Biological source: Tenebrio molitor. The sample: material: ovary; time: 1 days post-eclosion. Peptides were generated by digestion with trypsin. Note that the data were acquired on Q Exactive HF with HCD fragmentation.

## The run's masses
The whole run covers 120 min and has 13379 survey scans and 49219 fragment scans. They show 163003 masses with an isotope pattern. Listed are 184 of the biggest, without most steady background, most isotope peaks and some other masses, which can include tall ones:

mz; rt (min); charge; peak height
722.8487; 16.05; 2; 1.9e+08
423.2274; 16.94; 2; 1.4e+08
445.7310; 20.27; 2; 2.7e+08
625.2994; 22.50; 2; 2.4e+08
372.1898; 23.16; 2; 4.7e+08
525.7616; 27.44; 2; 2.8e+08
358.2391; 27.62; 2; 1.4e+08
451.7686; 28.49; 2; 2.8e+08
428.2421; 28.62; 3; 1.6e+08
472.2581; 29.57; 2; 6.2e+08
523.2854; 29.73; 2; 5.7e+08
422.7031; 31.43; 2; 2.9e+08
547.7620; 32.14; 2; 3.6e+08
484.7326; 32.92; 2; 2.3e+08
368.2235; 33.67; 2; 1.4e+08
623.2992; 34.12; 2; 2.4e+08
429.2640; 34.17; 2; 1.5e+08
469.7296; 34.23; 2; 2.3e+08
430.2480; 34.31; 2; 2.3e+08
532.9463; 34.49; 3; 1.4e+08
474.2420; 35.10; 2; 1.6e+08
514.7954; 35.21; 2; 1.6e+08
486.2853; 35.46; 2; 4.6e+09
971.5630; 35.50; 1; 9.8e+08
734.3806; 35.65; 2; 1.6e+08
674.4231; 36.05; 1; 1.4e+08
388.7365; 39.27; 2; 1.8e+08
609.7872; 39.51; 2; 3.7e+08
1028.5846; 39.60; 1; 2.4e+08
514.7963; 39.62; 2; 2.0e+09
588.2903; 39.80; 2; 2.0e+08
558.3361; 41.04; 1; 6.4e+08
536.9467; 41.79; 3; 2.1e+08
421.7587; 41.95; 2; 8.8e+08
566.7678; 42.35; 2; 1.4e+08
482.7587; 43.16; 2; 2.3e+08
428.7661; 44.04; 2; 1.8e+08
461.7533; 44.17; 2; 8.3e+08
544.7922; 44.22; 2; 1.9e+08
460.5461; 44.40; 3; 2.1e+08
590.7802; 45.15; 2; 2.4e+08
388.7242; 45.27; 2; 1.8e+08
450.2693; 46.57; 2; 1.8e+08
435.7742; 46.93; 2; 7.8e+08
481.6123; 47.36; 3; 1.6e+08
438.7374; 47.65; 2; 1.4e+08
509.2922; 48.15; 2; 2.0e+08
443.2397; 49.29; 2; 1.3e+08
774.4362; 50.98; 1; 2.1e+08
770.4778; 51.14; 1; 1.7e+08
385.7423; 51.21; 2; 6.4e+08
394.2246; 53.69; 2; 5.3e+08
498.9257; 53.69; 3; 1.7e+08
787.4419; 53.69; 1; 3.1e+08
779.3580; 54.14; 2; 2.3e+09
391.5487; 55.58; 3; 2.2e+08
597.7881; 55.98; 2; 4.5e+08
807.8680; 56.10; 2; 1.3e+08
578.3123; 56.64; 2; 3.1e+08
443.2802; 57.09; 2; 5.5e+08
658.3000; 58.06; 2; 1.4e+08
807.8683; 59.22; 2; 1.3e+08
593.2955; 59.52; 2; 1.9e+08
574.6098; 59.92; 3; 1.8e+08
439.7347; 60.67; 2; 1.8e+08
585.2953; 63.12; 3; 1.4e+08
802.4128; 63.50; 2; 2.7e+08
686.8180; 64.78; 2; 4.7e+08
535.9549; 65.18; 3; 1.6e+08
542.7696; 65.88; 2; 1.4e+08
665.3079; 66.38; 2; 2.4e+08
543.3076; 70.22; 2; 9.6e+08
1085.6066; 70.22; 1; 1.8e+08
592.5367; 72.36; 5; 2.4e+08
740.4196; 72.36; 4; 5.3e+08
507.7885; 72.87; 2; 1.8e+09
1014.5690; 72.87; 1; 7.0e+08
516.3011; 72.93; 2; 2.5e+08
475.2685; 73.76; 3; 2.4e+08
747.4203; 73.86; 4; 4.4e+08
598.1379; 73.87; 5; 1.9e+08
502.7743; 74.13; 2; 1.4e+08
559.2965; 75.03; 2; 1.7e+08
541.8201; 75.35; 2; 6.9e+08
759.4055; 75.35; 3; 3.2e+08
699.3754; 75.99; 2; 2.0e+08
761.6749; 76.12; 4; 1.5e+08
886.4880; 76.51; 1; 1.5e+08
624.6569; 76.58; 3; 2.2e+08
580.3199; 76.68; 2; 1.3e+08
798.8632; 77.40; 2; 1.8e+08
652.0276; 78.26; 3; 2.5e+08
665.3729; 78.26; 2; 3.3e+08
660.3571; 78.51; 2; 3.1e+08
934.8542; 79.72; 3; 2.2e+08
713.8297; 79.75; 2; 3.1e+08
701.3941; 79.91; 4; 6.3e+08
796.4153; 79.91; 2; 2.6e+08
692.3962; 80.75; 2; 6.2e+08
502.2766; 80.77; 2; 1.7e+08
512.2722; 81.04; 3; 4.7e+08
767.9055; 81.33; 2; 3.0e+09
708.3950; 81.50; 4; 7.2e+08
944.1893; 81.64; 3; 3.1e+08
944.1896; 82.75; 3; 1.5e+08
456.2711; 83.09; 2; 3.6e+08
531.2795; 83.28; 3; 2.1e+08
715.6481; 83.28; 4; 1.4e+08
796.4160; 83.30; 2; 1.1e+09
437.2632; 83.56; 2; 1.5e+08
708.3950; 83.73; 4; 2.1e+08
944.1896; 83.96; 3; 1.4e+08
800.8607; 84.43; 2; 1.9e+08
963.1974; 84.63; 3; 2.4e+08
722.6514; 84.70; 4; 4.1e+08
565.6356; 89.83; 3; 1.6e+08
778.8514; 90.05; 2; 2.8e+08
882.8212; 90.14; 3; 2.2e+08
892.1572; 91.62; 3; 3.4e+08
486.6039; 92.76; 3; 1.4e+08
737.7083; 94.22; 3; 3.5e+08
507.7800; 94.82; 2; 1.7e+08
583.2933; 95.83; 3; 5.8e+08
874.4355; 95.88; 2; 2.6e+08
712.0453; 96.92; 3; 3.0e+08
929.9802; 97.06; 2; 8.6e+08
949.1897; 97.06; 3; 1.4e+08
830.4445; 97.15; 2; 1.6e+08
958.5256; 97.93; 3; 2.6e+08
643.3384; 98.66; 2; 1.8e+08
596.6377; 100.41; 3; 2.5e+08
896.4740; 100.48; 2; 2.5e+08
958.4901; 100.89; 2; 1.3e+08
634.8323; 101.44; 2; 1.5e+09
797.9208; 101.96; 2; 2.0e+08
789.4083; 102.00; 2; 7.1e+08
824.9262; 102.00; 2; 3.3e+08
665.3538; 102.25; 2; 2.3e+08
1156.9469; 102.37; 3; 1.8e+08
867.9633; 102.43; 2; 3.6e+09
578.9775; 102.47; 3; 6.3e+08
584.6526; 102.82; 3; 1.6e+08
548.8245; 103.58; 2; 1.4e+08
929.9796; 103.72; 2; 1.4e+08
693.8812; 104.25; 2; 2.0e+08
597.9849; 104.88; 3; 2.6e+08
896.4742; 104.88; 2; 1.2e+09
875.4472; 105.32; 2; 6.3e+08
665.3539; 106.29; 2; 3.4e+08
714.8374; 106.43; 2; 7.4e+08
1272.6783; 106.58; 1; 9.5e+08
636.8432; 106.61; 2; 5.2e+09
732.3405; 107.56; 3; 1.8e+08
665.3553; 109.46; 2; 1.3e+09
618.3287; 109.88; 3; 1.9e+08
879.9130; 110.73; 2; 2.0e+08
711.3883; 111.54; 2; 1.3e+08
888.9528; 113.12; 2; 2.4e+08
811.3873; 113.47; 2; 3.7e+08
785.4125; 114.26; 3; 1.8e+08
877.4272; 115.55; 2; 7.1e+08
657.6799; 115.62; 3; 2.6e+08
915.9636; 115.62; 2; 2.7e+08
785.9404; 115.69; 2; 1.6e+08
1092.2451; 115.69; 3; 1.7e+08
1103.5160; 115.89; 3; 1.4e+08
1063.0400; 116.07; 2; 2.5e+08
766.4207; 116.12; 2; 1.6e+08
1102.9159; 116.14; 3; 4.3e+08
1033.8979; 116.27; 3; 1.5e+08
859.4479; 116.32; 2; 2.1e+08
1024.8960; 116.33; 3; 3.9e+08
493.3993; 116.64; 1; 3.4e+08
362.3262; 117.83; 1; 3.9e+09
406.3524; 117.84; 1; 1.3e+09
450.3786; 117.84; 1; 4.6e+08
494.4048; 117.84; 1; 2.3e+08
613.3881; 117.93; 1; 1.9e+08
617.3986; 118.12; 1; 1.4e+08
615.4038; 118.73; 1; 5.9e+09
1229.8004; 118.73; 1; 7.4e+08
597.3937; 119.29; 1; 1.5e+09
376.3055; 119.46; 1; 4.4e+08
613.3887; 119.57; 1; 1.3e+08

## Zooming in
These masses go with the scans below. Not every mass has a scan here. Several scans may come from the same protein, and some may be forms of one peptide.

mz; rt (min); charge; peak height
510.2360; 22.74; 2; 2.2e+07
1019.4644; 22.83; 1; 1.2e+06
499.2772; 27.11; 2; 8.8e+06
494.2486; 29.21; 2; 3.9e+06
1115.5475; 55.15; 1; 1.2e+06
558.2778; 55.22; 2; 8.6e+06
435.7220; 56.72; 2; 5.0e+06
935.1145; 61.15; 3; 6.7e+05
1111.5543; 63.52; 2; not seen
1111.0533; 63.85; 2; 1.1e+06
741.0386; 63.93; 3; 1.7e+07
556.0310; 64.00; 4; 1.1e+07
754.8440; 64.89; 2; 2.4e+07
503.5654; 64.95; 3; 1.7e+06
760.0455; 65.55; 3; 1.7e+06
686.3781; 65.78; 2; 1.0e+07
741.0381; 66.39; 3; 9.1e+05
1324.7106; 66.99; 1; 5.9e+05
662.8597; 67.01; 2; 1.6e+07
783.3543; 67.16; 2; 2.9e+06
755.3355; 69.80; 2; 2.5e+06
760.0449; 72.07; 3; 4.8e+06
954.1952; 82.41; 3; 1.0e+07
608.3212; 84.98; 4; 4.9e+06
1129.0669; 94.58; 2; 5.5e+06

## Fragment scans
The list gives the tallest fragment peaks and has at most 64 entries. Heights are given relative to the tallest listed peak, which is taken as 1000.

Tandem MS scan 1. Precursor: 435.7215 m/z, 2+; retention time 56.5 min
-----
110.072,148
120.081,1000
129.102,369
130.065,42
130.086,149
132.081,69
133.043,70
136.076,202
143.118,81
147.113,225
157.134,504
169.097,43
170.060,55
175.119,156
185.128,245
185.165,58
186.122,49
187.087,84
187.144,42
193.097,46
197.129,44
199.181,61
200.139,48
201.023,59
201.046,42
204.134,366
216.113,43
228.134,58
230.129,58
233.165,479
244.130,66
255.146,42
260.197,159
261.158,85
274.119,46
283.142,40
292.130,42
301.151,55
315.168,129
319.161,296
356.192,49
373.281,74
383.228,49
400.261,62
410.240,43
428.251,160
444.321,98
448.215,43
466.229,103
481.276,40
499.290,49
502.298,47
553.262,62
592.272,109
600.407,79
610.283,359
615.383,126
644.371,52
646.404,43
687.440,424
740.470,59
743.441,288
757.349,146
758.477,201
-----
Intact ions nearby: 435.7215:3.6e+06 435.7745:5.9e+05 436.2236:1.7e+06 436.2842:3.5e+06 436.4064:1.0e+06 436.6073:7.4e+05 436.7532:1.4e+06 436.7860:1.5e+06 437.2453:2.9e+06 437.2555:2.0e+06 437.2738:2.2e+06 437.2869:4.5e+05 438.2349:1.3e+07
Proposed sequence: LFGSFN[Deamidated]GK
Estimated confidence: 0.99
Protein: Transferrin-like domain-containing protein (GEV33_008718, A0A8J6LC27)
Fragment assignments: {"y1": 147.113, "y2": 204.134, "y3": 319.161, "y4": 466.229, "y5": 553.262, "y6": 610.283, "y7": 757.349, "b2": 261.158, "y1-18": 129.102, "y1-17": 130.086, "y2-18": 186.122, "y3-18": 301.151, "y6-18": 592.272, "a2": 233.165, "FGS-18 internal": 274.119, "FGS internal": 292.130, "imm. F": 120.081}

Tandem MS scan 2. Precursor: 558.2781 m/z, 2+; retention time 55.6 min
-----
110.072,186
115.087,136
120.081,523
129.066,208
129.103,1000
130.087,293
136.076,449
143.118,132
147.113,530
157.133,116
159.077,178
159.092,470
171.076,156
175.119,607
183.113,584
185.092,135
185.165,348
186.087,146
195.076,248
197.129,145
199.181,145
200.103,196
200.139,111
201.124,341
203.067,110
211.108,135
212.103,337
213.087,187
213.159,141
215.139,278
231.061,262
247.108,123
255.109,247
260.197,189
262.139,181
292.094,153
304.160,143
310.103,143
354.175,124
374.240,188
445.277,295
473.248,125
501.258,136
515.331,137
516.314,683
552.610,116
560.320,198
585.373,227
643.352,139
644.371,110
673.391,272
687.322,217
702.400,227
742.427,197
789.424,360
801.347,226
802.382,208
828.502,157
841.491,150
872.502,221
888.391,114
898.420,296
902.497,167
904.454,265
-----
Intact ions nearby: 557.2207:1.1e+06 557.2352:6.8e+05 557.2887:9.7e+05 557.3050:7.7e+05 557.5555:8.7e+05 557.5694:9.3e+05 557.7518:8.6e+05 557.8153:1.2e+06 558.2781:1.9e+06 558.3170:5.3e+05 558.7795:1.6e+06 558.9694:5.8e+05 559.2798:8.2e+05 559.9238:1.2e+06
Proposed sequence: NPDSWAANLK
Estimated confidence: 0.99
Protein: Transferrin-like domain-containing protein (GEV33_008718, A0A8J6LC27)
Fragment assignments: {"y1": 147.113, "y2": 260.197, "y3": 374.240, "y4": 445.277, "y5": 516.314, "y6": 702.400, "y7": 789.424, "y8": 904.454, "y9^2+": 501.258, "b2": 212.103, "y1-18": 129.103, "y1-17": 130.087, "b2-17": 195.076, "b3-17": 310.103, "imm. W": 159.092}

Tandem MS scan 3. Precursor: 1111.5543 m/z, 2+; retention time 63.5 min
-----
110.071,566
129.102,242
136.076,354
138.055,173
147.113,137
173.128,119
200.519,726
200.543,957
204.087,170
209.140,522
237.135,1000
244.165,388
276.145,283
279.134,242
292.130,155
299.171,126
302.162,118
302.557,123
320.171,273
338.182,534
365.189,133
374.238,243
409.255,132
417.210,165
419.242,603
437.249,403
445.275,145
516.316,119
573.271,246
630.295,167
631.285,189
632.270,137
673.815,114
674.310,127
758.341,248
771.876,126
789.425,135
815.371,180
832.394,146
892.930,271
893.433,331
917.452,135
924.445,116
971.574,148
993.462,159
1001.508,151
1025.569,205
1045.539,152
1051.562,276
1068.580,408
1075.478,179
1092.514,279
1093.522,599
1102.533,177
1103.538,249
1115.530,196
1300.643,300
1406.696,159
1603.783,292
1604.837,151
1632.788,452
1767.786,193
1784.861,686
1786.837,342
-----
Proposed sequence: HVTVPGNTDGKNPDSWAANLK isolated at M+1
Estimated confidence: 0.99
Protein: Transferrin-like domain-containing protein (GEV33_008718, A0A8J6LC27)
Fragment assignments: {"y1": 147.113, "y3": 374.238, "y4": 445.275, "y5": 516.316, "y7": 789.425, "y9": 1001.508, "y10": 1115.530, "y12": 1300.643, "y17": 1784.861, "y17^2+": 892.930, "b2": 237.135, "b3": 338.182, "b4": 437.249, "b18^2+": 924.445, "y1-18": 129.102, "b3-18": 320.171, "b4-18": 419.242, "a2": 209.140, "a4": 409.255, "parent-17^2+": 1102.533, "ANL internal": 299.171, "imm. H": 110.071, "y17^2+ isotope": 893.433}

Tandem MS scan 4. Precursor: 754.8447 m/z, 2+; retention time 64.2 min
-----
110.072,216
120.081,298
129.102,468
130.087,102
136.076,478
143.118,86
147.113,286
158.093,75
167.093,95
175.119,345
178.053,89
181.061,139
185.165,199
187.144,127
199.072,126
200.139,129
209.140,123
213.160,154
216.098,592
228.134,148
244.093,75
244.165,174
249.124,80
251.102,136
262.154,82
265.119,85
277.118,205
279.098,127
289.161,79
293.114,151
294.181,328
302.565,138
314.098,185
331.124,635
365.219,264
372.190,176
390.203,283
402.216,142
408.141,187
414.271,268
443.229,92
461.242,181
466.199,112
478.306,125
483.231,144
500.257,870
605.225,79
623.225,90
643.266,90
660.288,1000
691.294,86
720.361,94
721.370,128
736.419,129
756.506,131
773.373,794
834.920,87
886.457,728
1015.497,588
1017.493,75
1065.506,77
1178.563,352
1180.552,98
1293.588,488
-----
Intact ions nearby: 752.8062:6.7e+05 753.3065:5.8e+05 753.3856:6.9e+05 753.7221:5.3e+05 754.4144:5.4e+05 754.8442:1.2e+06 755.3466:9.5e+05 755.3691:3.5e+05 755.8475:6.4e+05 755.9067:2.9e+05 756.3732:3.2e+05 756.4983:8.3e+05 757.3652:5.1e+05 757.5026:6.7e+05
Proposed sequence: SQDYELLC[Carbamidomethyl]PNGGR
Estimated confidence: 0.99
Protein: Transferrin-like domain-containing protein (GEV33_008718, A0A8J6LC27)
Fragment assignments: {"y1": 175.119, "y3": 289.161, "y5": 500.257, "y6": 660.288, "y7": 773.373, "y8": 886.457, "y9": 1015.497, "y10": 1178.563, "y11": 1293.588, "b2": 216.098, "b3": 331.124, "b5": 623.225, "y1-17": 158.093, "y5-17": 483.231, "y6-17": 643.266, "b2-17": 199.072, "b3-17": 314.098, "b5-18": 605.225, "QD internal": 244.093, "DY-28 internal": 251.102, "YE-28 internal": 265.119, "DY internal": 279.098, "YE internal": 293.114, "DYE internal": 408.141, "imm. Y": 136.076}

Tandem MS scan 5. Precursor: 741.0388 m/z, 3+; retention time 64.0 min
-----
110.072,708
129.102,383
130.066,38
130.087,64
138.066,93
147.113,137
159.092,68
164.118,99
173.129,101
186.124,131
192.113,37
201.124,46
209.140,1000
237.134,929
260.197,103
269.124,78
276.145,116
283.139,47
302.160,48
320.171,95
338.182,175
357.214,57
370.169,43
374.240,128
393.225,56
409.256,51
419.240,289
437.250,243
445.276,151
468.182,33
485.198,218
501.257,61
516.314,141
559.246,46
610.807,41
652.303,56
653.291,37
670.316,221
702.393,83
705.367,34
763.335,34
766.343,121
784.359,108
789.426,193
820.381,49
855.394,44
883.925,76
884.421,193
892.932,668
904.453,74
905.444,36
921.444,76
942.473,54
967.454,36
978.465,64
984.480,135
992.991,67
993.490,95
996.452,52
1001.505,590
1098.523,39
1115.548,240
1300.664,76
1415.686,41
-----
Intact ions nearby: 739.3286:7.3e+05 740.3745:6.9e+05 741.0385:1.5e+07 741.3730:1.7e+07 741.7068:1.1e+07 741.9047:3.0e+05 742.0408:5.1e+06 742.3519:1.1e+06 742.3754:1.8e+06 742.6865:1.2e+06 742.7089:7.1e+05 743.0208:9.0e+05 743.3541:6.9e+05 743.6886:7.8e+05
Relative to scan 2, the neutral mass is about 1105.55 Da heavier. Shared peaks include scan 2's y2, y3, y4, y5, y6, y7, y8 and y9^2+.
Proposed sequence: HVTVPGNTDGKNPDSWAANLK
Estimated confidence: 0.99
Protein: Transferrin-like domain-containing protein (GEV33_008718, A0A8J6LC27)
Fragment assignments: {"y1": 147.113, "y2": 260.197, "y3": 374.240, "y4": 445.276, "y5": 516.314, "y6": 702.393, "y7": 789.426, "y8": 904.453, "y9": 1001.505, "y9^2+": 501.257, "y10": 1115.548, "y12": 1300.664, "y13": 1415.686, "y17^2+": 892.932, "y18^2+": 942.473, "y19^2+": 992.991, "b2": 237.134, "b3": 338.182, "b4": 437.250, "b7": 705.367, "b9": 921.444, "b10": 978.465, "b12^2+": 610.807, "y1-18": 129.102, "y1-17": 130.087, "y3-17": 357.214, "y9-17": 984.480, "y10-17": 1098.523, "y17-18^2+": 883.925, "y17-17^2+": 884.421, "b3-18": 320.171, "b4-18": 419.240, "a2": 209.140, "a4": 409.256, "VT-28 internal": 173.129, "GK internal": 186.124, "VT internal": 201.124, "PGN internal": 269.124, "PGNTD internal": 485.198, "imm. H": 110.072, "imm. W": 159.092, "y19^2+ isotope": 993.490}

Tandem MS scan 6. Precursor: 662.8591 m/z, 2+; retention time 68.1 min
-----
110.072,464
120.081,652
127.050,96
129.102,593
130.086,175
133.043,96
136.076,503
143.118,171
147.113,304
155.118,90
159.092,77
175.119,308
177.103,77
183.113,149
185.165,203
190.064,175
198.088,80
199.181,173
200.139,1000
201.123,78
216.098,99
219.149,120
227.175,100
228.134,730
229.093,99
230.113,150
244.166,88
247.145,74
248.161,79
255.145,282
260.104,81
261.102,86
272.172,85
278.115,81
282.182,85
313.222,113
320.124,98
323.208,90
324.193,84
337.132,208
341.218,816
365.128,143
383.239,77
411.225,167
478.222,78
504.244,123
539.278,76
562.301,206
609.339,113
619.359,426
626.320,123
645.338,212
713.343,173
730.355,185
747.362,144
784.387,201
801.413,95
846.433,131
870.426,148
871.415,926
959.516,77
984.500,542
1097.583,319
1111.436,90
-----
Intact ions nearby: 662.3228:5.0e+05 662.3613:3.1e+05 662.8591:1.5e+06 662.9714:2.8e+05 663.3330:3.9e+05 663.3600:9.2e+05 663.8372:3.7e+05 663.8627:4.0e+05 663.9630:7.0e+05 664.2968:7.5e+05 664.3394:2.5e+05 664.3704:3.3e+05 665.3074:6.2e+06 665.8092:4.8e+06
Proposed sequence: NLLISASSQYTK
Estimated confidence: 0.99
Protein: Transferrin-like domain-containing protein (GEV33_008718, A0A8J6LC27)
Fragment assignments: {"y1": 147.113, "y2": 248.161, "y3": 411.225, "y4": 539.278, "y5": 626.320, "y6": 713.343, "y7": 784.387, "y8": 871.415, "y9": 984.500, "y10": 1097.583, "b2": 228.134, "b3": 341.218, "y1-18": 129.102, "y1-17": 130.086, "b3-18": 323.208, "b3-17": 324.193, "a2": 200.139, "a3": 313.222, "IS-18 internal": 183.113, "SQ-18 internal": 198.088, "LL-28 internal": 199.181, "IS internal": 201.123, "SQ internal": 216.098, "LL internal": 227.175, "imm. Y": 136.076}

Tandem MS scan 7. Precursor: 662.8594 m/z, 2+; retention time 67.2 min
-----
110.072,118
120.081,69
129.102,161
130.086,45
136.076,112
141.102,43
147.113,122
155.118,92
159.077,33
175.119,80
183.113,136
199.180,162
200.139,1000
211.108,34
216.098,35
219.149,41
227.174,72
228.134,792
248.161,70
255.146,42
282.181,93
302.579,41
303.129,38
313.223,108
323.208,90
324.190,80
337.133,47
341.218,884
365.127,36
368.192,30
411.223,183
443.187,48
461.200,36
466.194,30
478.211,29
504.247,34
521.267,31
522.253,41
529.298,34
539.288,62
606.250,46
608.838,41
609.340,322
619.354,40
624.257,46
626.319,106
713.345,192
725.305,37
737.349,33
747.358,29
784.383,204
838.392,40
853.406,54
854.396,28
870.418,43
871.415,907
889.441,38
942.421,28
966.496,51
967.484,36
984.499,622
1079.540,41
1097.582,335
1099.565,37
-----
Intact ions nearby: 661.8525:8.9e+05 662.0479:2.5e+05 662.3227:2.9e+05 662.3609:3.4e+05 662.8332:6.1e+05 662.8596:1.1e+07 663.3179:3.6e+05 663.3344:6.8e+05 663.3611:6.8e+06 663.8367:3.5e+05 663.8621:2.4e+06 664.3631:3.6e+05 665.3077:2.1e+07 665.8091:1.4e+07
The same precursor as scan 6. Shared peaks include that scan's y3, y4, y5, y6, y7, y8, y9 and y10.
Proposed sequence: NLLISASSQYTK
Estimated confidence: 0.99
Protein: Transferrin-like domain-containing protein (GEV33_008718, A0A8J6LC27)
Fragment assignments: {"y1": 147.113, "y2": 248.161, "y3": 411.223, "y4": 539.288, "y5": 626.319, "y6": 713.345, "y7": 784.383, "y8": 871.415, "y9": 984.499, "y10": 1097.582, "b2": 228.134, "b3": 341.218, "y1-18": 129.102, "y1-17": 130.086, "y4-18": 521.267, "y4-17": 522.253, "y8-18": 853.406, "y8-17": 854.396, "y9-18": 966.496, "b2-17": 211.108, "b3-18": 323.208, "b3-17": 324.190, "a2": 200.139, "a3": 313.223, "SA internal": 159.077, "LL-28 internal": 199.180, "SQ internal": 216.098, "LL internal": 227.174, "SSQ internal": 303.129, "SSQY internal": 466.194, "imm. Y": 136.076}

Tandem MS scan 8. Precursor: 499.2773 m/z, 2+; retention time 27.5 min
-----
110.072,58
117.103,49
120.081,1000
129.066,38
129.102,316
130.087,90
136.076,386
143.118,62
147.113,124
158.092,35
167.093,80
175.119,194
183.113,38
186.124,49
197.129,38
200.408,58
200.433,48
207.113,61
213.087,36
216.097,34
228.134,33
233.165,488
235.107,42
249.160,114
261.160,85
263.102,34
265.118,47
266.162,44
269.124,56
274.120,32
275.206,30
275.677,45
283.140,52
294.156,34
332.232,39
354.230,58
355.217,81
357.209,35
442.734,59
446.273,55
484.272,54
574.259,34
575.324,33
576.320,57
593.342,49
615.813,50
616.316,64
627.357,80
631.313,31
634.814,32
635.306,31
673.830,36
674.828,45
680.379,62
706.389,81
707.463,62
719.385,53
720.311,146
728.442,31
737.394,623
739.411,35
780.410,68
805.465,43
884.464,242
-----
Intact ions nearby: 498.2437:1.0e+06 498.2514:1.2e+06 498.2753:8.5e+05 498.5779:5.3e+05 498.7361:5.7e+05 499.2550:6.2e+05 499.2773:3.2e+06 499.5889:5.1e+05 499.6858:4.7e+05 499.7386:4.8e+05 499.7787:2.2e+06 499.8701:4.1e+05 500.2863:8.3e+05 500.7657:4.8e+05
Relative to scan 1, the neutral mass is about 127.11 Da heavier. Shared peaks include scan 1's b2 and y1. Shifted by that mass: that scan's y3 to 446.273 (y4 here), y4 to 593.342 (y5 here), y5 to 680.379 (y6 here), y6 to 737.394 (y7 here), y7 to 884.464 (y8 here).
Proposed sequence: LFGSFNGKK
Estimated confidence: 0.99
Protein: Transferrin-like domain-containing protein (GEV33_008718, A0A8J6LC27)
Fragment assignments: {"y1": 147.113, "y2": 275.206, "y3": 332.232, "y4": 446.273, "y5": 593.342, "y6": 680.379, "y7": 737.394, "y8": 884.464, "y8^2+": 442.734, "b2": 261.160, "y1-18": 129.102, "y1-17": 130.087, "y5-17": 576.320, "y7-18": 719.385, "a2": 233.165, "GK internal": 186.124, "SF-28 internal": 207.113, "SF internal": 235.107, "imm. F": 120.081}

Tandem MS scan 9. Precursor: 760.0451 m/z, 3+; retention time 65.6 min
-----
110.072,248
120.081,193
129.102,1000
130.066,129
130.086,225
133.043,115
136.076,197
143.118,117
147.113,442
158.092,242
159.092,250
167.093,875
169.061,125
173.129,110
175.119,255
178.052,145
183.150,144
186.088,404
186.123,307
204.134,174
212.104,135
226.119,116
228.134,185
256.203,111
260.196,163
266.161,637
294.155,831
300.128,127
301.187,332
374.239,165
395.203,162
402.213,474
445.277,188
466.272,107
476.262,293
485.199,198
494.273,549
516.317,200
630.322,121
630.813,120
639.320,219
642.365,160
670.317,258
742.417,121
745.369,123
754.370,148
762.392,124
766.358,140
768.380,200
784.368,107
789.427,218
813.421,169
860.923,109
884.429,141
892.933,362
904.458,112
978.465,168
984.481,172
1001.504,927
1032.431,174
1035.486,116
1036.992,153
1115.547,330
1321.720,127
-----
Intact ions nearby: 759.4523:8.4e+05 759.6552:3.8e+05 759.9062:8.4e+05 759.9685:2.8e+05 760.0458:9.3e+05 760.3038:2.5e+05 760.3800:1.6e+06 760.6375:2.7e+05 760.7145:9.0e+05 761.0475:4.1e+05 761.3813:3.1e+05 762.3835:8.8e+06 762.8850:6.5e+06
Compared with scan 5, the neutral mass is about 57.02 Da heavier. The peaks in common include scan 5's y3, y4, y5, y7, y8, y9, y10 and y17^2+. Moved by the same mass: that scan's b2 to 294.155, b3 to 395.203, b4 to 494.273, b7 to 762.392, b9 to 978.465.
Proposed sequence: H[Carbamidomethyl]VTVPGNTDGKNPDSWAANLK
Estimated confidence: 0.50
Could also be: [Carbamidomethyl]-HVTVPGNTDGKNPDSWAANLK (prob. 0.20)
Localization is not certain.
Protein: Transferrin-like domain-containing protein (GEV33_008718, A0A8J6LC27), if the peptide is right
Fragment assignments (top candidate): {"y1": 147.113, "y2": 260.196, "y3": 374.239, "y4": 445.277, "y5": 516.317, "y7": 789.427, "y8": 904.458, "y9": 1001.504, "y10": 1115.547, "y17^2+": 892.933, "b2": 294.155, "b3": 395.203, "b4": 494.273, "b7": 762.392, "b9": 978.465, "b10": 1035.486, "b12^2+": 639.320, "y1-18": 129.102, "y1-17": 130.086, "y9-17": 984.481, "y17-17^2+": 884.429, "b4-18": 476.262, "a1": 167.093, "a2": 266.161, "parent-17^3+": 754.370, "AN-28 internal": 158.092, "AN internal": 186.088, "GK internal": 186.123, "NP internal": 212.104, "NL internal": 228.134, "PGNTD internal": 485.199, "imm. H": 110.072, "imm. W": 159.092}

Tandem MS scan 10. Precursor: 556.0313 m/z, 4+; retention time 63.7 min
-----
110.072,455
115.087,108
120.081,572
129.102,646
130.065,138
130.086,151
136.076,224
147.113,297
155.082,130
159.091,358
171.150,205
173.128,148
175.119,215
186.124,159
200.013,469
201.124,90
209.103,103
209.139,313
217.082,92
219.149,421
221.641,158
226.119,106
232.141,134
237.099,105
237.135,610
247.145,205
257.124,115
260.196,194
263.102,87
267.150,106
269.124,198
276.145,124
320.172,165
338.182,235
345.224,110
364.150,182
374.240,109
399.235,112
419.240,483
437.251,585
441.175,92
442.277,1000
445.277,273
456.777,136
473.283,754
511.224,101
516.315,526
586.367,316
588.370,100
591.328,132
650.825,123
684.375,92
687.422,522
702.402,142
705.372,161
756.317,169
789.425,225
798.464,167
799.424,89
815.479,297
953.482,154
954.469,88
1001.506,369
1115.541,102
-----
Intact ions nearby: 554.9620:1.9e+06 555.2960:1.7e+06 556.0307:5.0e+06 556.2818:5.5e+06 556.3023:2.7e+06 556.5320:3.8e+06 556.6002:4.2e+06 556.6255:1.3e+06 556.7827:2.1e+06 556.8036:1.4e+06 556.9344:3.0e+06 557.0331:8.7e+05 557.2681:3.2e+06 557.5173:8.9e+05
The same neutral mass as scan 5, at another charge and at about the same time. The peaks in common include that scan's y1, y2, y3, y4, y5, y7, y9 and y10.
Proposed sequence: HVTVPGNTDGKNPDSWAANLK
Estimated confidence: 0.99
Protein: Transferrin-like domain-containing protein (GEV33_008718, A0A8J6LC27)
Fragment assignments: {"y1": 147.113, "y2": 260.196, "y3": 374.240, "y4": 445.277, "y5": 516.315, "y7": 789.425, "y9": 1001.506, "y10": 1115.541, "b2": 237.135, "b3": 338.182, "b4": 437.251, "b6": 591.328, "b7": 705.372, "y1-18": 129.102, "y1-17": 130.086, "b3-18": 320.172, "b4-18": 419.240, "a2": 209.139, "AAN internal": 257.124, "PGN internal": 269.124, "imm. H": 110.072, "imm. W": 159.091}

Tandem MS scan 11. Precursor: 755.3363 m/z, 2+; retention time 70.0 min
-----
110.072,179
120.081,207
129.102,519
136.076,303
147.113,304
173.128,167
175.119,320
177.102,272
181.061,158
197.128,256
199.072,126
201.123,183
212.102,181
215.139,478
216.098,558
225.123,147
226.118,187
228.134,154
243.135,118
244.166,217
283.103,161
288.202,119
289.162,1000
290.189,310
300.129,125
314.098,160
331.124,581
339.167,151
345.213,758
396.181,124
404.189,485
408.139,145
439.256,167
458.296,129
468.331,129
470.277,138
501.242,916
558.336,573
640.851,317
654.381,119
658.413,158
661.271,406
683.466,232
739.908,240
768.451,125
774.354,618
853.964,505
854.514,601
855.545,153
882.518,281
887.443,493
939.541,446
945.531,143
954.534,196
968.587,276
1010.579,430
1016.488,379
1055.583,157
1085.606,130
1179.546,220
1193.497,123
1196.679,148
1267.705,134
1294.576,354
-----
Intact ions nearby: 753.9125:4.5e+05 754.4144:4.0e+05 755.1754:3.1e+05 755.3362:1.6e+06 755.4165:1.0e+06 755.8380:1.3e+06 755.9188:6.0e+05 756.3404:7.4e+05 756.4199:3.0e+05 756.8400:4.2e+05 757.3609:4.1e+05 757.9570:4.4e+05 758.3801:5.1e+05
Against scan 4, the neutral mass is about 0.98 Da heavier. The peaks in common include scan 4's b2, b3, y1 and y3. Shifted by that mass: that scan's y5 to 501.242, y6 to 661.271, y7 to 774.354, y8 to 887.443, y9 to 1016.488.
Proposed sequence: SQDYELLC[Carbamidomethyl]PN[Deamidated]GGR
Estimated confidence: 0.98
Protein: Transferrin-like domain-containing protein (GEV33_008718, A0A8J6LC27)
Fragment assignments: {"y1": 175.119, "y3": 289.162, "y4": 404.189, "y5": 501.242, "y6": 661.271, "y7": 774.354, "y8": 887.443, "y9": 1016.488, "y10": 1179.546, "y11": 1294.576, "b2": 216.098, "b3": 331.124, "b2-17": 199.072, "b3-17": 314.098, "DYE internal": 408.139, "imm. Y": 136.076}

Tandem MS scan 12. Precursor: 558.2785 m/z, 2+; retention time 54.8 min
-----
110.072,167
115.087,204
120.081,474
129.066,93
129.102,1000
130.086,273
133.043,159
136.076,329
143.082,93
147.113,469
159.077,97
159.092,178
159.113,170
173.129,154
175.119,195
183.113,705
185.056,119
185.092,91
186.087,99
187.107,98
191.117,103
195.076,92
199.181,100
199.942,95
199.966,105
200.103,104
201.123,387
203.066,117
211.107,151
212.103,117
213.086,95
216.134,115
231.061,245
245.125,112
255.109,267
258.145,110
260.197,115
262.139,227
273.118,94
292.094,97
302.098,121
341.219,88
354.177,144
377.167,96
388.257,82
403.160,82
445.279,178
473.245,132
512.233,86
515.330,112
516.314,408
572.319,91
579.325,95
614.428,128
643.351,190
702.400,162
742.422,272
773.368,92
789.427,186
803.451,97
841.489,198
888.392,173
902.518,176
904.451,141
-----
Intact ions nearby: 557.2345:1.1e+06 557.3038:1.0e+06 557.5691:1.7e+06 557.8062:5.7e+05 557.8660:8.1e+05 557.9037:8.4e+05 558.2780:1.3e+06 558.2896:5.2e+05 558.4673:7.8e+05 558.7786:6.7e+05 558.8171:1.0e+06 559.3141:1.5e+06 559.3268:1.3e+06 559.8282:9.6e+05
Same precursor as scan 2. Recurring here: scan 2's b2, y1, y2, y4, y5, y6, y7 and y8.
Proposed sequence: NPDSWAANLK
Estimated confidence: 0.99
Protein: Transferrin-like domain-containing protein (GEV33_008718, A0A8J6LC27)
Fragment assignments: {"y1": 147.113, "y2": 260.197, "y4": 445.279, "y5": 516.314, "y6": 702.400, "y7": 789.427, "y8": 904.451, "b2": 212.103, "y1-18": 129.102, "y1-17": 130.086, "b2-17": 195.076, "imm. W": 159.092}

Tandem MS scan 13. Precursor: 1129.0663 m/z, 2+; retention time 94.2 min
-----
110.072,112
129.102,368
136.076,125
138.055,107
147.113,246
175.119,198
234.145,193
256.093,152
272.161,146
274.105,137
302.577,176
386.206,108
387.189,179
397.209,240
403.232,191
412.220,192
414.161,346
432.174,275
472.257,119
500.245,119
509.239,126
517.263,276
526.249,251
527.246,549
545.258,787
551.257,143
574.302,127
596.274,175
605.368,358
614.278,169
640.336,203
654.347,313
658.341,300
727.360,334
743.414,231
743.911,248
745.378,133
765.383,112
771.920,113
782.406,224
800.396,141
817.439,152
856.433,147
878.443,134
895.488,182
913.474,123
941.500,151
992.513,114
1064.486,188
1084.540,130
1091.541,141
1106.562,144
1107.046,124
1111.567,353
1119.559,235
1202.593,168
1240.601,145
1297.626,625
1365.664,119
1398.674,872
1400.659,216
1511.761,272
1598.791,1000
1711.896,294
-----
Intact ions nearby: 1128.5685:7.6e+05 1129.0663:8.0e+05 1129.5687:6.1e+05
Proposed sequence: DSATGLISITGESEIQKEYSK isolated at M+1
Estimated confidence: 0.99
Protein: Transferrin-like domain-containing protein (GEV33_008718, A0A8J6LC27)
Fragment assignments: {"y1": 147.113, "y2": 234.145, "y3": 397.209, "y4": 526.249, "y5": 654.347, "y6": 782.406, "y7": 895.488, "y9": 1111.567, "y10": 1240.601, "y11": 1297.626, "y12": 1398.674, "y13": 1511.761, "y14": 1598.791, "y15": 1711.896, "y15^2+": 856.433, "y17^2+": 941.500, "b3": 274.105, "b5": 432.174, "b6": 545.258, "b7": 658.341, "b8": 745.378, "y1-18": 129.102, "y6-17": 765.383, "b3-18": 256.093, "b5-18": 414.161, "b6-18": 527.246, "b7-18": 640.336, "b8-18": 727.360, "a6": 517.263, "parent-18^2+": 1119.559, "TGL internal": 272.161, "QKE internal": 386.206, "imm. Y": 136.076}

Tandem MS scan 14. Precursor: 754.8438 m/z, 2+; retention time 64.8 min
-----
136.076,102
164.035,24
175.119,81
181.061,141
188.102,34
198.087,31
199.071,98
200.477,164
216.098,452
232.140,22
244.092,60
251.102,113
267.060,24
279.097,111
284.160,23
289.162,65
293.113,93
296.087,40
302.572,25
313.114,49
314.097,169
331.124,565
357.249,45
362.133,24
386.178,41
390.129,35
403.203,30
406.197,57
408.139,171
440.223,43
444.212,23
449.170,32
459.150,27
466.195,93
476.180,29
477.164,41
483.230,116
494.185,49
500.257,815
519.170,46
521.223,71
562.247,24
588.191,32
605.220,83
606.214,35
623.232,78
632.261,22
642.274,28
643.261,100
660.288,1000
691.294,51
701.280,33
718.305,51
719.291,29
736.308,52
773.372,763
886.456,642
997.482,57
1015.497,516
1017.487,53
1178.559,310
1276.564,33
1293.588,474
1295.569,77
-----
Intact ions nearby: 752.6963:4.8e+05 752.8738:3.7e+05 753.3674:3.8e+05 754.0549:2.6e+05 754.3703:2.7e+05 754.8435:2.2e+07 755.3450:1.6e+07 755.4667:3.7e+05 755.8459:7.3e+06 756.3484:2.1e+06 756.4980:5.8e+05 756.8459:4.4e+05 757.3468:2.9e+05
Same precursor as scan 4. Recurring here: scan 4's y3, y5, y6, y7, y8, y9, y10 and y11.
Proposed sequence: SQDYELLC[Carbamidomethyl]PNGGR
Estimated confidence: 0.99
Protein: Transferrin-like domain-containing protein (GEV33_008718, A0A8J6LC27)
Fragment assignments: {"y1": 175.119, "y2": 232.140, "y3": 289.162, "y4": 403.203, "y5": 500.257, "y6": 660.288, "y7": 773.372, "y8": 886.456, "y9": 1015.497, "y10": 1178.559, "y11": 1293.588, "b2": 216.098, "b3": 331.124, "b4": 494.185, "b5": 623.232, "b6": 736.308, "y4-17": 386.178, "y5-17": 483.230, "y6-17": 643.261, "y9-18": 997.482, "y11-17": 1276.564, "b2-18": 198.087, "b2-17": 199.071, "b3-18": 313.114, "b3-17": 314.097, "b4-18": 476.180, "b4-17": 477.164, "b5-18": 605.220, "b6-18": 718.305, "b6-17": 719.291, "a2": 188.102, "a4": 466.195, "QD internal": 244.092, "DY-28 internal": 251.102, "DY internal": 279.097, "YE internal": 293.113, "DYE-18 internal": 390.129, "YEL internal": 406.197, "DYE internal": 408.139, "DYEL internal": 521.223, "imm. Y": 136.076}

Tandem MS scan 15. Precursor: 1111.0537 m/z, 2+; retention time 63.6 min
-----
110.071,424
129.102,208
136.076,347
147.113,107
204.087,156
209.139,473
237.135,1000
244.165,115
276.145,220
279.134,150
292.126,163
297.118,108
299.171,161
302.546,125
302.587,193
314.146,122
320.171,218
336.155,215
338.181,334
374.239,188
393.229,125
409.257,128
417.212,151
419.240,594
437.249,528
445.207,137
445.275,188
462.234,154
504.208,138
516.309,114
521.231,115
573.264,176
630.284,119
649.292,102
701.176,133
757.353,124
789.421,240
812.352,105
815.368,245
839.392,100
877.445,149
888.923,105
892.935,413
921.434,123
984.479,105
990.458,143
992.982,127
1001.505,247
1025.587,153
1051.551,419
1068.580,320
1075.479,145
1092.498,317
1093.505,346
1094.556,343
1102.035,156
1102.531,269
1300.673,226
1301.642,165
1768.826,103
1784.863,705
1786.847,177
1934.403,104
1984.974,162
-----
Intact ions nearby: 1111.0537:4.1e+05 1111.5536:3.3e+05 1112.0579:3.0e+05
The same neutral mass as scan 5, in a different charge state and at about the same time. The peaks in common include that scan's y3, y4, y5, y7, y9, y12, y17^2+ and y19^2+.
Proposed sequence: HVTVPGNTDGKNPDSWAANLK
Estimated confidence: 0.95
Protein: Transferrin-like domain-containing protein (GEV33_008718, A0A8J6LC27)
Fragment assignments: {"y1": 147.113, "y3": 374.239, "y4": 445.275, "y5": 516.309, "y7": 789.421, "y9": 1001.505, "y12": 1300.673, "y17": 1784.863, "y17^2+": 892.935, "y19": 1984.974, "y19^2+": 992.982, "b2": 237.135, "b3": 338.181, "b4": 437.249, "b9": 921.434, "b17^2+": 888.923, "y1-18": 129.102, "y9-17": 984.479, "b3-18": 320.171, "b4-18": 419.240, "a2": 209.139, "a4": 409.257, "parent-18^2+": 1102.035, "parent-17^2+": 1102.531, "ANL internal": 299.171, "imm. H": 110.071}

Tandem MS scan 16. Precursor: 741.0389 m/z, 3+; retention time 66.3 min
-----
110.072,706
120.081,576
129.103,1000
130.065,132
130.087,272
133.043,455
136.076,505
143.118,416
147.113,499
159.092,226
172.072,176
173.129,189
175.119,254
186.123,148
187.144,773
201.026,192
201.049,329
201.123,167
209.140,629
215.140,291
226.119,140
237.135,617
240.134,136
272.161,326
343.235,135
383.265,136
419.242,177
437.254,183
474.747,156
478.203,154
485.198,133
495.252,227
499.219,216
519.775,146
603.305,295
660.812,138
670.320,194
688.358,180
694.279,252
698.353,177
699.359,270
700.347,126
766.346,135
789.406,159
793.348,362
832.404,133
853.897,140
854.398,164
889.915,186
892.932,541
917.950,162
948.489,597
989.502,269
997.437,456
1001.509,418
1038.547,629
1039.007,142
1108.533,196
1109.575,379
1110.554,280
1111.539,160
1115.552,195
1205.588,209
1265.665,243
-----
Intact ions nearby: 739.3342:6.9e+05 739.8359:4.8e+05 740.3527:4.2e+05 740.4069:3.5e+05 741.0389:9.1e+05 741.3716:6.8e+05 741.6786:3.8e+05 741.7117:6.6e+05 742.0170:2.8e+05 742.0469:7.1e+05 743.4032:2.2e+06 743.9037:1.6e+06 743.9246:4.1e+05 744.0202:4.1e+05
Same precursor as scan 5, but 2 min later. Shared peaks include that scan's b2, b4, y1, y9, y10 and y17^2+.
Proposed sequence: HVTVPGNTDGKNPDSWAANLK
Estimated confidence: 0.90
Protein: Transferrin-like domain-containing protein (GEV33_008718, A0A8J6LC27)
Fragment assignments: {"y1": 147.113, "y9": 1001.509, "y10": 1115.552, "y17^2+": 892.932, "b2": 237.135, "b4": 437.254, "y1-18": 129.103, "y1-17": 130.087, "b4-18": 419.242, "a2": 209.140, "PGNTD internal": 485.198, "imm. H": 110.072, "imm. W": 159.092}

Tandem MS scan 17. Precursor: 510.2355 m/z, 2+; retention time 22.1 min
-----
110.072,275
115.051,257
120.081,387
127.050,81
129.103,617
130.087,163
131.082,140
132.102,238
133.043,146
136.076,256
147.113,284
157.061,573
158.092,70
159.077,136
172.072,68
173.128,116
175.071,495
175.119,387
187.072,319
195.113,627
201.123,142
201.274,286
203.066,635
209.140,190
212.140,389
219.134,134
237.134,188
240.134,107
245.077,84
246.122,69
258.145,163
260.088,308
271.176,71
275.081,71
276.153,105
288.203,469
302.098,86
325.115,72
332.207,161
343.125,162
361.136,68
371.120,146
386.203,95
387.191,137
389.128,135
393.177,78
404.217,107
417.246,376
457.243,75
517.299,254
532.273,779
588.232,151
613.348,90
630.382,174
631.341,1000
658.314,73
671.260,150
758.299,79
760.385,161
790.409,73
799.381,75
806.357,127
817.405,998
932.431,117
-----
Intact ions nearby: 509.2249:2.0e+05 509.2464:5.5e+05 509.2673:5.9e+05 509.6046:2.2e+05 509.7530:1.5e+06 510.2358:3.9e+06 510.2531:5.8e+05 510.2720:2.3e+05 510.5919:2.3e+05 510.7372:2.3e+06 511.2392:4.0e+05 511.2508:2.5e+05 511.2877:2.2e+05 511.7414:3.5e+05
Proposed sequence: SDGEVDEIR
Estimated confidence: 0.99
Protein: Transferrin-like domain-containing protein (GEV33_008718, A0A8J6LC27)
Fragment assignments: {"y1": 175.119, "y2": 288.203, "y3": 417.246, "y4": 532.273, "y5": 631.341, "y6": 760.385, "y7": 817.405, "y8": 932.431, "b2": 203.066, "b3": 260.088, "b4": 389.128, "y1-17": 158.092, "y2-17": 271.176, "b4-18": 371.120, "a2": 175.071, "a4": 361.136, "GE-28 internal": 159.077, "GE internal": 187.072, "DE internal": 245.077, "DGE internal": 302.098}

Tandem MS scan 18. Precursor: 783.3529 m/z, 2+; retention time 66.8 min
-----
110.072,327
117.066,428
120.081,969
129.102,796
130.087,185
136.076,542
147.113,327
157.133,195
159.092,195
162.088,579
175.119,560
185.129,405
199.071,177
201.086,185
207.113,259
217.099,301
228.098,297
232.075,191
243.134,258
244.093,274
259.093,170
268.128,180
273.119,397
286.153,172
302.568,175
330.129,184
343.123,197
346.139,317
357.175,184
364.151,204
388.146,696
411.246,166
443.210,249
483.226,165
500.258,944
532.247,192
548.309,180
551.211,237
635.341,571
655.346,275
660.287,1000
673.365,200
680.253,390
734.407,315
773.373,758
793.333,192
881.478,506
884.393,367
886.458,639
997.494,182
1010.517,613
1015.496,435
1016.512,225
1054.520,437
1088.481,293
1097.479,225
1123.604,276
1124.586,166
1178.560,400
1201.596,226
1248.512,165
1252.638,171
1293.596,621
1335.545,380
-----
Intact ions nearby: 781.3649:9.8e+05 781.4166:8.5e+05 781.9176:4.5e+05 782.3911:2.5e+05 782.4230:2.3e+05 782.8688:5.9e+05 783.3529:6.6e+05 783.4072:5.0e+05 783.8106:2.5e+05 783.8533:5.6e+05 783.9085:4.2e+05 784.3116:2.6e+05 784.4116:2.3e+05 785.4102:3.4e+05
Relative to scan 4, the neutral mass is about 57.02 Da heavier. Recurring here: scan 4's y1, y5, y6, y7, y8, y9, y10 and y11. Shifted by that mass: that scan's b2 to 273.119, b3 to 388.146, b5 to 680.253.
Proposed sequence: [Carbamidomethyl]-SQDYELLC[Carbamidomethyl]PNGGR
Estimated confidence: 0.75
Protein: Transferrin-like domain-containing protein (GEV33_008718, A0A8J6LC27), if the peptide is right
Fragment assignments: {"y1": 175.119, "y5": 500.258, "y6": 660.287, "y7": 773.373, "y8": 886.458, "y9": 1015.496, "y10": 1178.560, "y11": 1293.596, "b2": 273.119, "b3": 388.146, "b4": 551.211, "b5": 680.253, "b6": 793.333, "y5-17": 483.226, "y9-18": 997.494, "a1": 117.066, "imm. Y": 136.076}

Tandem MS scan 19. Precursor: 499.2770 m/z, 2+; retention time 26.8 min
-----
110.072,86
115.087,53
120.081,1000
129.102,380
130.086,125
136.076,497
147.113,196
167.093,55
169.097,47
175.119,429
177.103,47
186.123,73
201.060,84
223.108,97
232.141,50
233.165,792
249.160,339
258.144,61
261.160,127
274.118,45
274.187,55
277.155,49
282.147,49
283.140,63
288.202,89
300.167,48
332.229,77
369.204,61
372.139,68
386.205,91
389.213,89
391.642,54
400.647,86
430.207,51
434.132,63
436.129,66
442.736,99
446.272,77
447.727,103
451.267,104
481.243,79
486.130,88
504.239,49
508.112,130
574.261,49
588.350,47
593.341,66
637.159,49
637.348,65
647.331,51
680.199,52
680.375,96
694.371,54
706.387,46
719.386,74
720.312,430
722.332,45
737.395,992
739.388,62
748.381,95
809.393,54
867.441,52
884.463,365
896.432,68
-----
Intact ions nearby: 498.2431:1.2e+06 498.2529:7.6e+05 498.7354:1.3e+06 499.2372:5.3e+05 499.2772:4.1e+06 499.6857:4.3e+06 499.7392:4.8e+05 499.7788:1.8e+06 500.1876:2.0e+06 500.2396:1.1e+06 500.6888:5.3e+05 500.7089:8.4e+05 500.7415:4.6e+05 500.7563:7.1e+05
The same precursor as scan 8. Shared peaks include scan 8's y1, y3, y4, y5, y6, y7, y8 and y8^2+.
Proposed sequence: LFGSFNGKK
Estimated confidence: 0.99
Protein: Transferrin-like domain-containing protein (GEV33_008718, A0A8J6LC27)
Fragment assignments: {"y1": 147.113, "y3": 332.229, "y4": 446.272, "y5": 593.341, "y6": 680.375, "y7": 737.395, "y7^2+": 369.204, "y8": 884.463, "y8^2+": 442.736, "b2": 261.160, "y1-18": 129.102, "y1-17": 130.086, "y7-18": 719.386, "y8-17": 867.441, "a2": 233.165, "GK internal": 186.123, "NGK internal": 300.167, "imm. F": 120.081}

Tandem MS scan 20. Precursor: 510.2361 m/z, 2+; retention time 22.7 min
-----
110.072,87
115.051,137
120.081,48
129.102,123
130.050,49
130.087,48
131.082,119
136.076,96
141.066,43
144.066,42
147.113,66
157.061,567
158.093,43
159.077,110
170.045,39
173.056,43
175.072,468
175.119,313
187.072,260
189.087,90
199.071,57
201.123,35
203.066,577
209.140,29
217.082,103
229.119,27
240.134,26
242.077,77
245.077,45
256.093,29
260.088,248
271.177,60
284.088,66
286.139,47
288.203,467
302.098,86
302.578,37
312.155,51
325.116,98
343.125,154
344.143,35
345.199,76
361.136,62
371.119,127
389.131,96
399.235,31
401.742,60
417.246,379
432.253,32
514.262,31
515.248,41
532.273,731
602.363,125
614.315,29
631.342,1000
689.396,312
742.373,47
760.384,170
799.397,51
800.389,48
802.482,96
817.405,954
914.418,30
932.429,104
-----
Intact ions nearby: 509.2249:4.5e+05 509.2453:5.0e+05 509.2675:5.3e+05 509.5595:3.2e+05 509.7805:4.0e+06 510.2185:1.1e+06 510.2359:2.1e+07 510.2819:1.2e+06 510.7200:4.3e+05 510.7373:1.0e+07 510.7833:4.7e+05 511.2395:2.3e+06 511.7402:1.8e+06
Same precursor as scan 17. Shared peaks include scan 17's y1, y2, y3, y4, y5, y6, y7 and y8.
Proposed sequence: SDGEVDEIR
Estimated confidence: 0.99
Protein: Transferrin-like domain-containing protein (GEV33_008718, A0A8J6LC27)
Fragment assignments: {"y1": 175.119, "y2": 288.203, "y3": 417.246, "y4": 532.273, "y5": 631.342, "y6": 760.384, "y7": 817.405, "y8": 932.429, "b2": 203.066, "b3": 260.088, "b4": 389.131, "y1-17": 158.093, "y2-17": 271.177, "y3-18": 399.235, "y4-18": 514.262, "y4-17": 515.248, "y5-17": 614.315, "y6-18": 742.373, "y7-18": 799.397, "y8-18": 914.418, "b3-18": 242.077, "b4-18": 371.119, "a2": 175.072, "a4": 361.136, "GE-28 internal": 159.077, "DG internal": 173.056, "GE internal": 187.072, "EV-28 internal": 201.123, "EV internal": 229.119, "DE internal": 245.077, "DGE-18 internal": 284.088, "GEV internal": 286.139, "DGE internal": 302.098, "EVD internal": 344.143}
Another precursor seems to contribute: DTLSGLKER, charge 2, m/z 509.78; its peaks: b2 217.082, y3 432.253, y5 602.363, y6 689.396, y7 802.482

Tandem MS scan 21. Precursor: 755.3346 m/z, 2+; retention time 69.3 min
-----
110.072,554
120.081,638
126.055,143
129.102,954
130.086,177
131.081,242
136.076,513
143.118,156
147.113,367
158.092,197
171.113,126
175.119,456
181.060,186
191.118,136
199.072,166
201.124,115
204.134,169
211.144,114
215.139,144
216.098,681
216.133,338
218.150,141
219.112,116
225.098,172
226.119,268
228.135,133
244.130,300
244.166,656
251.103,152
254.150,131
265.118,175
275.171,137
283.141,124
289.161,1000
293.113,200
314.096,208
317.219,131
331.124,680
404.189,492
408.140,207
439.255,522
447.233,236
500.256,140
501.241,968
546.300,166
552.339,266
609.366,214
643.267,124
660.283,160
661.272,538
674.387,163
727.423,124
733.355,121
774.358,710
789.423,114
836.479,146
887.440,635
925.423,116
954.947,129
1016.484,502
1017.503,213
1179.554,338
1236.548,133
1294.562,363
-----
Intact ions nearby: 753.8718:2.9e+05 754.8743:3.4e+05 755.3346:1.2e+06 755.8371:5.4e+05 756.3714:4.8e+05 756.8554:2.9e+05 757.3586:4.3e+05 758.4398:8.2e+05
The same precursor as scan 11. Shared peaks include scan 11's y4, y5, y6, y7, y8, y9, y10 and y11.
Proposed sequence: SQDYELLC[Carbamidomethyl]PN[Deamidated]GGR
Estimated confidence: 0.98
Protein: Transferrin-like domain-containing protein (GEV33_008718, A0A8J6LC27)
Fragment assignments: {"y1": 175.119, "y3": 289.161, "y4": 404.189, "y5": 501.241, "y6": 661.272, "y7": 774.358, "y8": 887.440, "y9": 1016.484, "y10": 1179.554, "y11": 1294.562, "b2": 216.098, "b3": 331.124, "y1-17": 158.092, "b2-17": 199.072, "b3-17": 314.096, "YE-28 internal": 265.118, "YE internal": 293.113, "DYE internal": 408.140, "imm. Y": 136.076}

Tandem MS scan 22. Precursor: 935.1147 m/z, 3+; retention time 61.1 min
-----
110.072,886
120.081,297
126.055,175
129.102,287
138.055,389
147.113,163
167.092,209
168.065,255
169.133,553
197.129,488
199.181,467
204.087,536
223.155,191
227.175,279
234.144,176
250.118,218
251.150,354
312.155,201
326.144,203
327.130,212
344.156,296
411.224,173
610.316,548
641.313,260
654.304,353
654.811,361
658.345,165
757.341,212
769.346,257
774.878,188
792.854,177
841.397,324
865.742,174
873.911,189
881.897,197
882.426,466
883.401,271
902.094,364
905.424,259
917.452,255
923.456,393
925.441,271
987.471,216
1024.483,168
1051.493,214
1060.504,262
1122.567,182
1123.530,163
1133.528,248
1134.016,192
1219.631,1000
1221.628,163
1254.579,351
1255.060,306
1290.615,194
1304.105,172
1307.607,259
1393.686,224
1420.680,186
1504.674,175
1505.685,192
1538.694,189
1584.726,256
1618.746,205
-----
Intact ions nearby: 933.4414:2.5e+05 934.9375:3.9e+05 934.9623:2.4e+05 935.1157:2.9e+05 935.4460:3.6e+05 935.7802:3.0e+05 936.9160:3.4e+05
Proposed sequence: VPVDQYESC[Carbamidomethyl]NLAHAPPHMVVTSHSK
Estimated confidence: 0.90
Protein: Transferrin-like domain-containing protein (GEV33_008718, A0A8J6LC27)
Fragment assignments: {"y1": 147.113, "y2": 234.144, "y6": 658.345, "y10": 1122.567, "y11": 1219.631, "y11^2+": 610.316, "y19^2+": 1051.493, "y22^2+": 1254.579, "y23^2+": 1304.105, "y24^3+": 902.094, "b2": 197.129, "b4": 411.224, "b13^2+": 757.341, "b14": 1584.726, "b14^2+": 792.854, "b15^2+": 841.397, "y1-18": 129.102, "y6-17": 641.313, "a2": 169.133, "PVD internal": 312.155, "TSH internal": 326.144, "imm. H": 110.072}

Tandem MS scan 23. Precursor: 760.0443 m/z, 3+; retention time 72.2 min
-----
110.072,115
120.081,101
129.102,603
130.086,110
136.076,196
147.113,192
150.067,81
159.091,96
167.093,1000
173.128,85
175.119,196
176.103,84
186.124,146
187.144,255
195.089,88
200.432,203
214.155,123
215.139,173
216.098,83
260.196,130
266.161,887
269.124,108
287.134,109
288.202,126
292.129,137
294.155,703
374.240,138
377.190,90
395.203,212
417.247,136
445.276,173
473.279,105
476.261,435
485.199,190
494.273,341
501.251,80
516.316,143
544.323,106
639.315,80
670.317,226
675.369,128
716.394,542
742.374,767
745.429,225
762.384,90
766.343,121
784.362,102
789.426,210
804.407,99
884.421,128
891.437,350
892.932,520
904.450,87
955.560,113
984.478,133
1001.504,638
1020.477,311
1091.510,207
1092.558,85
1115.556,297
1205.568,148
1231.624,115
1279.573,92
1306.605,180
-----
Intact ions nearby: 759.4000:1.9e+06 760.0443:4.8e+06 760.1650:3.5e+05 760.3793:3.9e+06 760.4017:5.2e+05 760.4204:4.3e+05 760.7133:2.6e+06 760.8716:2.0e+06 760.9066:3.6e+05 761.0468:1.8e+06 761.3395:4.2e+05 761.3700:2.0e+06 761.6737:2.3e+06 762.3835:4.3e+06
Relative to scan 10, the neutral mass is about 57.01 Da heavier. Shared peaks include that scan's y1, y2, y3, y4, y5, y7, y9 and y10. Shifted by that mass: that scan's b2 to 294.155, b3 to 395.203, b4 to 494.273, b7 to 762.384.
Proposed sequence: [Carbamidomethyl]-HVTVPGNTDGKNPDSWAANLK
Estimated confidence: 0.60
Could also be: H[Carbamidomethyl]VTVPGNTDGKNPDSWAANLK (prob. 0.30)
Localization is not certain.
Protein: Transferrin-like domain-containing protein (GEV33_008718, A0A8J6LC27)
Fragment assignments (top candidate): {"y1": 147.113, "y2": 260.196, "y3": 374.240, "y4": 445.276, "y5": 516.316, "y7": 789.426, "y8": 904.450, "y9": 1001.504, "y9^2+": 501.251, "y10": 1115.556, "y17^2+": 892.932, "b1": 195.089, "b2": 294.155, "b3": 395.203, "b4": 494.273, "b7": 762.384, "b12^2+": 639.315, "y1-18": 129.102, "y1-17": 130.086, "y9-17": 984.478, "y17-17^2+": 884.421, "b3-18": 377.190, "b4-18": 476.261, "a1": 167.093, "a2": 266.161, "GK internal": 186.124, "NT internal": 216.098, "PGN internal": 269.124, "PGNTD internal": 485.199, "imm. H": 110.072, "imm. W": 159.091}

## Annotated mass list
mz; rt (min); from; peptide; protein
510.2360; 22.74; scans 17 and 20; SDGEVDEIR; Transferrin-like domain-containing protein (A0A8J6LC27)
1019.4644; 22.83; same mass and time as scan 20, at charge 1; SDGEVDEIR; Transferrin-like domain-containing protein (A0A8J6LC27)
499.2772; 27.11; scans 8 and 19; LFGSFNGKK; Transferrin-like domain-containing protein (A0A8J6LC27)
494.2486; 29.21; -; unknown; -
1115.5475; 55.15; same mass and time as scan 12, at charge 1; NPDSWAANLK; Transferrin-like domain-containing protein (A0A8J6LC27)
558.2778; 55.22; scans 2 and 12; NPDSWAANLK; Transferrin-like domain-containing protein (A0A8J6LC27)
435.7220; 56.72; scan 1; LFGSFN[Deamidated]GK; Transferrin-like domain-containing protein (A0A8J6LC27)
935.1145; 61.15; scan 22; VPVDQYESC[Carbamidomethyl]NLAHAPPHMVVTSHSK; Transferrin-like domain-containing protein (A0A8J6LC27)
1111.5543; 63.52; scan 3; HVTVPGNTDGKNPDSWAANLK isolated at M+1; Transferrin-like domain-containing protein (A0A8J6LC27)
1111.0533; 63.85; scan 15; HVTVPGNTDGKNPDSWAANLK; Transferrin-like domain-containing protein (A0A8J6LC27)
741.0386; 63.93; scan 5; HVTVPGNTDGKNPDSWAANLK; Transferrin-like domain-containing protein (A0A8J6LC27)
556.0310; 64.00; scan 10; HVTVPGNTDGKNPDSWAANLK; Transferrin-like domain-containing protein (A0A8J6LC27)
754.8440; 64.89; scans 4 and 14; SQDYELLC[Carbamidomethyl]PNGGR; Transferrin-like domain-containing protein (A0A8J6LC27)
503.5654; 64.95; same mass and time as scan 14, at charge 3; SQDYELLC[Carbamidomethyl]PNGGR; Transferrin-like domain-containing protein (A0A8J6LC27)
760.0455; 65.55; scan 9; H[Carbamidomethyl]VTVPGNTDGKNPDSWAANLK (uncertain); Transferrin-like domain-containing protein (A0A8J6LC27), if the peptide is right
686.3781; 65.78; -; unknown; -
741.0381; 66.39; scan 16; HVTVPGNTDGKNPDSWAANLK; Transferrin-like domain-containing protein (A0A8J6LC27)
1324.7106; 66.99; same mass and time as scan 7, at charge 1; NLLISASSQYTK; Transferrin-like domain-containing protein (A0A8J6LC27)
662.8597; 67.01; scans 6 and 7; NLLISASSQYTK; Transferrin-like domain-containing protein (A0A8J6LC27)
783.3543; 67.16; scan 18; [Carbamidomethyl]-SQDYELLC[Carbamidomethyl]PNGGR (uncertain); Transferrin-like domain-containing protein (A0A8J6LC27), if the peptide is right
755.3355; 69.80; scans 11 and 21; SQDYELLC[Carbamidomethyl]PN[Deamidated]GGR; Transferrin-like domain-containing protein (A0A8J6LC27)
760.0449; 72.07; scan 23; [Carbamidomethyl]-HVTVPGNTDGKNPDSWAANLK (site uncertain); Transferrin-like domain-containing protein (A0A8J6LC27)
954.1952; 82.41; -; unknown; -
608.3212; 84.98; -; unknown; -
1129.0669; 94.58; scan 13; DSATGLISITGESEIQKEYSK isolated at M+1; Transferrin-like domain-containing protein (A0A8J6LC27)

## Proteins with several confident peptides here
- Scans 1, 2, 3, 4, 5, 6, 7, 8, 10, 11, 12, 13, 14, 15, 16, 17, 19, 20, 21, 22 and 23: 9 peptides of Transferrin-like domain-containing protein (GEV33_008718, A0A8J6LC27). These scans cover residues 883-962, 969-977 and 983-1003 of its 1012 residues. Scans 9 and 18 may belong here too.